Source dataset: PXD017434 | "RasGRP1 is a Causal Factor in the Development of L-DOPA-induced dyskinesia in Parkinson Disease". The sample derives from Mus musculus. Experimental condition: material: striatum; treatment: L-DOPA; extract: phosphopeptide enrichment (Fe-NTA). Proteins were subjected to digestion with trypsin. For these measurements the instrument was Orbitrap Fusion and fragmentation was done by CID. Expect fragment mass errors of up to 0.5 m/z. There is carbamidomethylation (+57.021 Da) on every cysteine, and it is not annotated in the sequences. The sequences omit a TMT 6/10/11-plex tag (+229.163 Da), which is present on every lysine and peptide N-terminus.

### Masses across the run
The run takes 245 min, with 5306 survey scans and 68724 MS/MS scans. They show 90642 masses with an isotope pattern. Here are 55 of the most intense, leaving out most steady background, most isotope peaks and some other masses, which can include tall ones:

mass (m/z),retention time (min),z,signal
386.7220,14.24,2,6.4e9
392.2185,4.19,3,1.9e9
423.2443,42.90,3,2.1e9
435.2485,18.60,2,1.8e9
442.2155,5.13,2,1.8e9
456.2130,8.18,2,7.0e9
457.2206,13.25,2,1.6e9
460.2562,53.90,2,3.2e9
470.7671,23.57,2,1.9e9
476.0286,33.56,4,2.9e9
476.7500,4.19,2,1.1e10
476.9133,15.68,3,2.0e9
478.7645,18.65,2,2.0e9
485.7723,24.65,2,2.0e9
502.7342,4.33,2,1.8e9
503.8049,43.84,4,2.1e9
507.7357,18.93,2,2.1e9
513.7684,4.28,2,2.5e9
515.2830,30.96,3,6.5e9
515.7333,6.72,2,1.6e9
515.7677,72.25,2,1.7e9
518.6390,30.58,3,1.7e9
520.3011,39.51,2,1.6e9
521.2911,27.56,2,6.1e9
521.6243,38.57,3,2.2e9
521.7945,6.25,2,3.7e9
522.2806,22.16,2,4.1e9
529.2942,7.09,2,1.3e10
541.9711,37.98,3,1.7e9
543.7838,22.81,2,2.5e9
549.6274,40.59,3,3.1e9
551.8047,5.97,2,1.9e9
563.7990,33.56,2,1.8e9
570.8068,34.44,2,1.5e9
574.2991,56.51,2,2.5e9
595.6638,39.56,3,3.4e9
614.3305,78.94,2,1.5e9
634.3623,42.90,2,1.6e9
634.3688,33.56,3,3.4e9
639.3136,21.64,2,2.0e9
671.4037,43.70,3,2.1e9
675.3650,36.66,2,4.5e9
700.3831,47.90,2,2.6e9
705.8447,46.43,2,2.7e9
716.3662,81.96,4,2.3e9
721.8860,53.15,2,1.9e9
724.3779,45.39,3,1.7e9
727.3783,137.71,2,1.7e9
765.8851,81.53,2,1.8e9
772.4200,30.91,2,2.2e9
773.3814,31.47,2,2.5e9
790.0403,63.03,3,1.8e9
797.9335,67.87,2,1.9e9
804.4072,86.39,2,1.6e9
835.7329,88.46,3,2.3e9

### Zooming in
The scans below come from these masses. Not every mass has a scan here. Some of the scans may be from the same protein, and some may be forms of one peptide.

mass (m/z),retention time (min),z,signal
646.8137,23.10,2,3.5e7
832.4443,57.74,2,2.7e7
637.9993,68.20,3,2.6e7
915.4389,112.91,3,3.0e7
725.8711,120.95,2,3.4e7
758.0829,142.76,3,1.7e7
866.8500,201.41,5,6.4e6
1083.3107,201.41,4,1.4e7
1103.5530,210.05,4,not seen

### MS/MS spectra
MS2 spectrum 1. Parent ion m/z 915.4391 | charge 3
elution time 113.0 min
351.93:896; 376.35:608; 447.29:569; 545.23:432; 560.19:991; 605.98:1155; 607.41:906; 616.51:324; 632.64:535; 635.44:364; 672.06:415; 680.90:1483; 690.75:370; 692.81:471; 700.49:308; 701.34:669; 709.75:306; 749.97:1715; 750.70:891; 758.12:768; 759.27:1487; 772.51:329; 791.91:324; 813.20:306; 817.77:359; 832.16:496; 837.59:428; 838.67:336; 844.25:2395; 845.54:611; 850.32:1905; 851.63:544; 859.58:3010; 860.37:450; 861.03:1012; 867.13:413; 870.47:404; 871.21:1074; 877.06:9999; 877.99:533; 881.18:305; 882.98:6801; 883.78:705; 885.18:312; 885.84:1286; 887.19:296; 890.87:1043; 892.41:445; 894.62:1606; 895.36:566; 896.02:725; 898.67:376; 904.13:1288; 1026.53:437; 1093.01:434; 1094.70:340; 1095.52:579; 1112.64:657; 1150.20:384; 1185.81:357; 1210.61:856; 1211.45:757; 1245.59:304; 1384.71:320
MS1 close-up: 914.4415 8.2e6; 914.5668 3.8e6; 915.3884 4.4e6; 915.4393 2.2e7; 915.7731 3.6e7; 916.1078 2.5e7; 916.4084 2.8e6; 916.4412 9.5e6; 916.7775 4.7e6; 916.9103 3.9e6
ID: KDSFS(+79.97)QESSPSS(+79.97)PSDLAK - toss-up or KDS(+79.97)FSQESSPSS(+79.97)PSDLAK - toss-up or KDSFSQESS(+79.97)PSS(+79.97)PSDLAK - long shot
Same sequence; the site is what is uncertain.
Fragment assignments (best match): {"376.35": "y1", "447.29": "y2", "560.19": "y3", "859.58": "y6", "1026.53": "y7", "1210.61": "y9", "605.98": "y9++", "1384.71": "y11", "692.81": "y11++", "351.93": "b2++", "616.51": "b6++", "680.90": "b7++", "1093.01": "b15++", "1095.52": "y8-H2O", "1112.64": "y9-H3PO4", "607.41": "b6-H2O++", "894.62": "b12-H3PO4++", "759.27": "b9-H2O++ or b9-NH3++", "882.98": "prec-H3PO4+++", "1211.45": "y9 iso1"}

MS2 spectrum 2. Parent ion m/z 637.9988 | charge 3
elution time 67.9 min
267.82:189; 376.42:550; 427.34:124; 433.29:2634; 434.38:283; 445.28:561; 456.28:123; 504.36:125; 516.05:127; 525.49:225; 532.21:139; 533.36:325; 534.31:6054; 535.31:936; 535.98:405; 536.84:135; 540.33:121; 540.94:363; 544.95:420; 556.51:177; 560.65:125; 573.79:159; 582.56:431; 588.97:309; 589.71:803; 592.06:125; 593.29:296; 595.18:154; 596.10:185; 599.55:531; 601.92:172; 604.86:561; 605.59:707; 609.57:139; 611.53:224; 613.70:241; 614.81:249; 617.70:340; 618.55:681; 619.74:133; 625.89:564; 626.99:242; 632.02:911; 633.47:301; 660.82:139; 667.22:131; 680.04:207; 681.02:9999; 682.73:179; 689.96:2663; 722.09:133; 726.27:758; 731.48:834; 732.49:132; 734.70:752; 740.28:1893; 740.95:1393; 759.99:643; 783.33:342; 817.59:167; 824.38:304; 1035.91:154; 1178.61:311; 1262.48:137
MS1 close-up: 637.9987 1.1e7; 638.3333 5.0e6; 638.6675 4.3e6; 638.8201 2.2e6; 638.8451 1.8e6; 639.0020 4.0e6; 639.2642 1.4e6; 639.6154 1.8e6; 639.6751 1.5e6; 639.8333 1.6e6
ID: SQPTT(+79.97)PQETVTGK - toss-up or SQPT(+79.97)TPQETVTGK - toss-up
Same sequence; the site is what is uncertain.
Fragment assignments (best match): {"376.42": "y1", "433.29": "y2", "534.31": "y3", "633.47": "y4", "544.95": "y8++", "445.28": "b2", "824.38": "b5", "1178.61": "b8", "589.71": "b8++", "689.96": "b10++", "740.28": "b11++", "535.98": "y8-H2O++", "540.94": "b8-H3PO4++", "681.02": "b10-H2O++", "731.48": "b11-H2O++", "759.99": "b12-H2O++", "632.02": "prec-H2O+++", "434.38": "y2 iso1", "535.31": "y3 iso1"}

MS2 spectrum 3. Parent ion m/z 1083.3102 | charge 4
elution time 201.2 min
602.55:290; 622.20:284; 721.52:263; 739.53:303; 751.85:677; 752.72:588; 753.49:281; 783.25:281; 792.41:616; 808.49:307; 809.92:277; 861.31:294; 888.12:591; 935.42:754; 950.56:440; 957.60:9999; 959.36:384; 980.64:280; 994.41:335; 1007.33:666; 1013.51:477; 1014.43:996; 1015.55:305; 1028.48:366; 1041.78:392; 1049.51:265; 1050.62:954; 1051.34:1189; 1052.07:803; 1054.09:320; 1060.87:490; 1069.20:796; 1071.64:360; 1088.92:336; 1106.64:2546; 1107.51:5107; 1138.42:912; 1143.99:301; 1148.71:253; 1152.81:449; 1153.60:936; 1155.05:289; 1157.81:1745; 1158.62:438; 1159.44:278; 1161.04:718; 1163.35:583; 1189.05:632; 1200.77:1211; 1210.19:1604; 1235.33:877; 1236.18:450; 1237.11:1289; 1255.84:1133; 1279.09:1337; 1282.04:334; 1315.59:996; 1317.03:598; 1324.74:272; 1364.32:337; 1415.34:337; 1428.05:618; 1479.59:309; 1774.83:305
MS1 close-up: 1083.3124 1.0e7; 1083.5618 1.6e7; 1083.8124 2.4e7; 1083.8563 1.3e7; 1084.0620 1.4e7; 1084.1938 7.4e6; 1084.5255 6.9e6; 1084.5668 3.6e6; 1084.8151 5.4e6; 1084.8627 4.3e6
ID: S(+79.97)PQGLSDTGYSSDGISGSLGEIPSLIPSDEKDLLK - very likely
Fragment assignments: {"808.49": "y10++", "1106.64": "y16++", "1163.35": "y17++", "1235.33": "y19++", "1279.09": "y20++", "1237.11": "y32+++", "622.20": "b3", "792.41": "b5", "994.41": "b7", "1315.59": "b10", "1774.83": "b15", "861.31": "b6-H2O", "1200.77": "b22-H2O++"}

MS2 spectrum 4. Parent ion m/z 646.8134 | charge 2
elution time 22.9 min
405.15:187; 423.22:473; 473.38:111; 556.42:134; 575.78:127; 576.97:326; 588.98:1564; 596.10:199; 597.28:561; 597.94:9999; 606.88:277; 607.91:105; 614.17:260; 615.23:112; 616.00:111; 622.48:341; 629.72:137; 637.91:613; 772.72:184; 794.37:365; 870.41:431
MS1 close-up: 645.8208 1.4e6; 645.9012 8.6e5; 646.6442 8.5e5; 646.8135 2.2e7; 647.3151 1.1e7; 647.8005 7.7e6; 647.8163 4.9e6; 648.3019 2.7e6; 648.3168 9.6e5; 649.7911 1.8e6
ID: SRT(+79.97)TDTFR - toss-up or SRTT(+79.97)DTFR - long shot or S(+79.97)RTTDTFR - long shot
Same sequence; the site is what is uncertain.
Fragment assignments (best match): {"423.22": "y3", "870.41": "b5", "622.48": "y5-NH3", "556.42": "b3-H3PO4", "597.94": "prec-H3PO4++", "637.91": "prec-H2O++"}

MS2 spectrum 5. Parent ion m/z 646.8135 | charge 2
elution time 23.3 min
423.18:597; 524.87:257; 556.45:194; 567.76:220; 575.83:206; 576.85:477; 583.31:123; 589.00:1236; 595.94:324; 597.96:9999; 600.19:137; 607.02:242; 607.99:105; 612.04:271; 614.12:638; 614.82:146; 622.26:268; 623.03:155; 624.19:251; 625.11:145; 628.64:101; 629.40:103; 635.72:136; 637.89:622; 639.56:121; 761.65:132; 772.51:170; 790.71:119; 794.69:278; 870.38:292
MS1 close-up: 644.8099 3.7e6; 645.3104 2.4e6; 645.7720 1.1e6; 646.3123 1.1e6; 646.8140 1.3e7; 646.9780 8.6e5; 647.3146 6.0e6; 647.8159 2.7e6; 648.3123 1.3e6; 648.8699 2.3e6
ID: S(+79.97)RTTDTFR - toss-up or SRT(+79.97)TDTFR - long shot
Same sequence; the site is what is uncertain.
Fragment assignments (best match): {"423.18": "y3", "870.38": "b5", "622.26": "y5-NH3", "556.45": "b3-H3PO4", "772.51": "b5-H3PO4", "597.96": "prec-H3PO4++", "637.89": "prec-H2O++"}

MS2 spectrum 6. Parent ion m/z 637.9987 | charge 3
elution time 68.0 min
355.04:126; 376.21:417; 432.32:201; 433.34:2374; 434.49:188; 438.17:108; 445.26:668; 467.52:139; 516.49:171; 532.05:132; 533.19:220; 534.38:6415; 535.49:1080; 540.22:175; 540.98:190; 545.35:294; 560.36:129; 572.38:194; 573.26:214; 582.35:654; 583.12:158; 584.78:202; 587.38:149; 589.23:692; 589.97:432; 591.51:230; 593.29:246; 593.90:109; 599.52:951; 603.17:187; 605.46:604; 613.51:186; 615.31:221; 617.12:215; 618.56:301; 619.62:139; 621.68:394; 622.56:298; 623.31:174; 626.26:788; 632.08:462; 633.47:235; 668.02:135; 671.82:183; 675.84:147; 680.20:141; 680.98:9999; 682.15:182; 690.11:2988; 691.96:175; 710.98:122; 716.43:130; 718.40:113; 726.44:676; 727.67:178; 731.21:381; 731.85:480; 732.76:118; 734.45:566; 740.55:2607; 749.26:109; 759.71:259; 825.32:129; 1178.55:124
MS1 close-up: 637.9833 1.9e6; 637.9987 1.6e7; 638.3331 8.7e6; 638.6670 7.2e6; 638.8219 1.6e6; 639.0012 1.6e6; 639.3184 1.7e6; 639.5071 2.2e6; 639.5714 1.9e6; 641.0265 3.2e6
ID: SQPTT(+79.97)PQETVTGK - likely or SQPT(+79.97)TPQETVTGK - long shot
Same sequence; the site is what is uncertain.
Fragment assignments (best match): {"376.21": "y1", "433.34": "y2", "534.38": "y3", "633.47": "y4", "432.32": "y6++", "445.26": "b2", "1178.55": "b8", "589.97": "b8++", "690.11": "b10++", "740.55": "b11++", "726.44": "b5-H3PO4", "591.51": "b9-H3PO4++", "680.98": "b10-H2O++", "434.49": "y2 iso1", "535.49": "y3 iso1"}

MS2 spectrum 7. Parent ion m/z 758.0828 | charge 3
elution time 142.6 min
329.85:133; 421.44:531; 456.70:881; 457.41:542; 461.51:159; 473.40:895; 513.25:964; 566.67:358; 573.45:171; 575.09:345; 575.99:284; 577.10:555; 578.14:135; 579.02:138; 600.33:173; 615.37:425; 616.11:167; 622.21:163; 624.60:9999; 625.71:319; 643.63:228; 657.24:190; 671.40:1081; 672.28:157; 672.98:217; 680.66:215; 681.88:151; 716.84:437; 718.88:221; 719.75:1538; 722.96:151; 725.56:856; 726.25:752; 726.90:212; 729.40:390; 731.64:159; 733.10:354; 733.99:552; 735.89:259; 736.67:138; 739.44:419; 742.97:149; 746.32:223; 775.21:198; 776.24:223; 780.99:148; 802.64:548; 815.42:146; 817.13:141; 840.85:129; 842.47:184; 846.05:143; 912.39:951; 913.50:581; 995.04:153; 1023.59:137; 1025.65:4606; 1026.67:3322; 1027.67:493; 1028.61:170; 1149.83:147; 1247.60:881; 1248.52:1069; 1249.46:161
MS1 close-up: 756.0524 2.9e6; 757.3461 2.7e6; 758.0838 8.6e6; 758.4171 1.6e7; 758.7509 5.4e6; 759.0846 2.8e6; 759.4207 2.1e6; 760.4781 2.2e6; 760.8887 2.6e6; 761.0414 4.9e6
ID: ALGGELAAIPSS(+79.97)PQPTPK - likely or ALGGELAAIPSSPQPT(+79.97)PK - long shot or ALGGELAAIPS(+79.97)SPQPTPK - long shot
Same sequence; the site is what is uncertain.
Fragment assignments (best match): {"473.40": "y2", "671.40": "y4", "1247.60": "y9", "624.60": "y9++", "912.39": "b8", "456.70": "b8++", "1025.65": "b9", "513.25": "b9++", "615.37": "y9-H2O++", "725.56": "prec-H3PO4+++", "672.28": "y4 iso1", "913.50": "b8 iso1", "1026.67": "b9 iso1"}

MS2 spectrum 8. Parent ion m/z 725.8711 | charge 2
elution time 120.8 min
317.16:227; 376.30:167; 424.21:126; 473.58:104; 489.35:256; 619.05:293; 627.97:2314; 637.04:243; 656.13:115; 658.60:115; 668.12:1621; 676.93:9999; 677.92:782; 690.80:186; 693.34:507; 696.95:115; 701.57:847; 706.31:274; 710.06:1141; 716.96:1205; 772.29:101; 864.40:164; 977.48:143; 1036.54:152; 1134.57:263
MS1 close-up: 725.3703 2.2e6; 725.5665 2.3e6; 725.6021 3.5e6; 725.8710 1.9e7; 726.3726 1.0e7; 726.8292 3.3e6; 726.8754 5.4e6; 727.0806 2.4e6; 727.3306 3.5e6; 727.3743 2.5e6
ID: SPS(+79.97)TIS(+79.97)LK - likely or SPST(+79.97)IS(+79.97)LK - long shot
Same sequence; the site is what is uncertain.
Fragment assignments (best match): {"376.30": "y1", "489.35": "y2", "1134.57": "y7", "317.16": "b1", "1036.54": "y7-H3PO4", "864.40": "b6-H3PO4", "977.48": "b7-H3PO4", "676.93": "prec-H3PO4++", "716.96": "prec-H2O++"}

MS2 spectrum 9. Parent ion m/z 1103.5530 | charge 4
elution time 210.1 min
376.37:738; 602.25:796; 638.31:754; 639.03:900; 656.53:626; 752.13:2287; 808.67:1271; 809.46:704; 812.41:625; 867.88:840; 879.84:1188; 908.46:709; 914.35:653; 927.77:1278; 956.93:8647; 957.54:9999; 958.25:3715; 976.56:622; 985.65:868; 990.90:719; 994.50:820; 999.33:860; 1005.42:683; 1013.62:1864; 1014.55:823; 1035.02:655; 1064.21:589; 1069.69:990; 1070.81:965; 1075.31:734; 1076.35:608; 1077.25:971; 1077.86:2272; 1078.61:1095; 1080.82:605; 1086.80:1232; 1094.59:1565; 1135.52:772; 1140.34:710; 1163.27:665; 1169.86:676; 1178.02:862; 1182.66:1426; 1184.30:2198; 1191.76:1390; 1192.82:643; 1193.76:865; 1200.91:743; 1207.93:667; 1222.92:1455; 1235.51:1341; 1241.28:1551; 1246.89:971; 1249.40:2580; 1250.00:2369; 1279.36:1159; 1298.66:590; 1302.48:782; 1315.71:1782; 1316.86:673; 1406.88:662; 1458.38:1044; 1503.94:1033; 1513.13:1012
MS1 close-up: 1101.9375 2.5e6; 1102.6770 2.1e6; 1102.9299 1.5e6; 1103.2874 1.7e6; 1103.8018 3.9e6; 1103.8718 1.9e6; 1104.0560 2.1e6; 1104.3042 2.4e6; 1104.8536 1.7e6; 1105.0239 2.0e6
ID: S(+79.97)PQGLSDTGYSS(+79.97)DGISGSLGEIPSLIPSDEKDLLK as its M+1 isotope - long shot or S(+79.97)PQGLSDTGYS(+79.97)SDGISGSLGEIPSLIPSDEKDLLK as its M+1 isotope - long shot or S(+79.97)PQGLS(+79.97)DTGYSSDGISGSLGEIPSLIPSDEKDLLK as its M+1 isotope - long shot or S(+79.97)PQGLSDTGYSSDGIS(+79.97)GSLGEIPSLIPSDEKDLLK as its M+1 isotope - long shot
Same sequence; the site is what is uncertain.
Fragment assignments (best match): {"376.37": "y1", "752.13": "y9++", "808.67": "y10++", "908.46": "y12++", "957.54": "y13++", "1013.62": "y14++", "1163.27": "y17++", "1235.51": "y19++", "1178.02": "y29+++", "1315.71": "b10", "1250.00": "b22++", "976.56": "b7-H2O", "1135.52": "b9-NH3", "990.90": "b17-H2O++", "994.50": "b7 or b18-H3PO4++", "1316.86": "b10 iso1"}

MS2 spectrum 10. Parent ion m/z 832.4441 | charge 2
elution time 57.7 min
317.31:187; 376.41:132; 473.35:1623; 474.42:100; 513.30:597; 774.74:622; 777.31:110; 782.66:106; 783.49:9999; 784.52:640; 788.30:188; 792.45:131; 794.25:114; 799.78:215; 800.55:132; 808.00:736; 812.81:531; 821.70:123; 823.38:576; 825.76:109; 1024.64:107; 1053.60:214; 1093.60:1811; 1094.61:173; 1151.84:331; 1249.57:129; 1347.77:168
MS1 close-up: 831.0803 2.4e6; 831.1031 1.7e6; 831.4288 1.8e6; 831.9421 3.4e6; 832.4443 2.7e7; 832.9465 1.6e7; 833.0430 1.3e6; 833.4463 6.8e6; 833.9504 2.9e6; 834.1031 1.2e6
ID: SPVPSQQAS(+79.97)PK - near certain
Fragment assignments: {"376.41": "y1", "473.35": "y2", "1151.84": "y8", "317.31": "b1", "513.30": "b3", "1024.64": "b8", "1053.60": "y8-H3PO4", "1093.60": "b9-H3PO4", "783.49": "prec-H3PO4++", "823.38": "prec-H2O++", "474.42": "y2 iso1", "1094.61": "b9-H3PO4 iso1"}

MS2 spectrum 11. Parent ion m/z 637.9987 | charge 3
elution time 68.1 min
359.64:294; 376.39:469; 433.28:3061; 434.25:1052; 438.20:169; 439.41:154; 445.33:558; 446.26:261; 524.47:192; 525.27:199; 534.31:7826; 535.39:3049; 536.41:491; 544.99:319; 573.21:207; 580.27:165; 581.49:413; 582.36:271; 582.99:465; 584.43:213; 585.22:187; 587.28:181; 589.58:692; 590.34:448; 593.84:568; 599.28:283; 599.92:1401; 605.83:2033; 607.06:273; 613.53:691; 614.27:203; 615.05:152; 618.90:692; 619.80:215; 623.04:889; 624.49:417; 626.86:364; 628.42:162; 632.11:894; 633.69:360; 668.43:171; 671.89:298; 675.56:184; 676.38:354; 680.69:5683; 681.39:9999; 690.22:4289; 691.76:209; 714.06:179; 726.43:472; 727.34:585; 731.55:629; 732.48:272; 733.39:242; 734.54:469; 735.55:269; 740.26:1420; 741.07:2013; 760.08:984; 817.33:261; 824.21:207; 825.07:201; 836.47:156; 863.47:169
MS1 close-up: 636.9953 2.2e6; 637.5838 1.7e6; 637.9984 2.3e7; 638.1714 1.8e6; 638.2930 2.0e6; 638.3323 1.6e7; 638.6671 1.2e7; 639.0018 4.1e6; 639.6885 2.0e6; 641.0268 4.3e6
ID: SQPTT(+79.97)PQETVTGK - likely or SQPT(+79.97)TPQETVTGK - long shot
Same sequence; the site is what is uncertain.
Fragment assignments (best match): {"376.39": "y1", "433.28": "y2", "534.31": "y3", "544.99": "y8++", "445.33": "b2", "690.22": "b10++", "740.26": "b11++", "726.43": "b5-H3PO4", "760.08": "b12-H2O++", "605.83": "prec-H3PO4+++", "434.25": "y2 iso1", "535.39": "y3 iso1"}

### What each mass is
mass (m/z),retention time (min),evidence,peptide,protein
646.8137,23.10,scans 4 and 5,SRT(+79.97)TDTFR (site uncertain),Pclo
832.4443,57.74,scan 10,SPVPSQQAS(+79.97)PK,Pclo
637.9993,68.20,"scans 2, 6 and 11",SQPTT(+79.97)PQETVTGK (site uncertain),Pclo
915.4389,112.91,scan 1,KDSFS(+79.97)QESSPSS(+79.97)PSDLAK (site uncertain),Pclo
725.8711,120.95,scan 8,SPS(+79.97)TIS(+79.97)LK (site uncertain),Pclo
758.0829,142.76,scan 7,ALGGELAAIPSS(+79.97)PQPTPK (site uncertain),Pclo
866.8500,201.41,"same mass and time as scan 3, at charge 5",S(+79.97)PQGLSDTGYSSDGISGSLGEIPSLIPSDEKDLLK,Pclo
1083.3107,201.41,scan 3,S(+79.97)PQGLSDTGYSSDGISGSLGEIPSLIPSDEKDLLK,Pclo
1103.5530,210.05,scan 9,S(+79.97)PQGLSDTGYSS(+79.97)DGISGSLGEIPSLIPSDEKDLLK as its M+1 isotope (only a guess),"Pclo, if the peptide is right"

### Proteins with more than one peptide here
- Scans 1, 2, 3, 4, 5, 6, 7, 8, 10 and 11: 7 peptides of Protein piccolo (Pclo, Q9QYX7). These scans cover residues 110-117, 126-133, 588-605, 617-627, 856-868, 1292-1326 and 1330-1347 of its 5068 residues. Scan 9 may belong here too.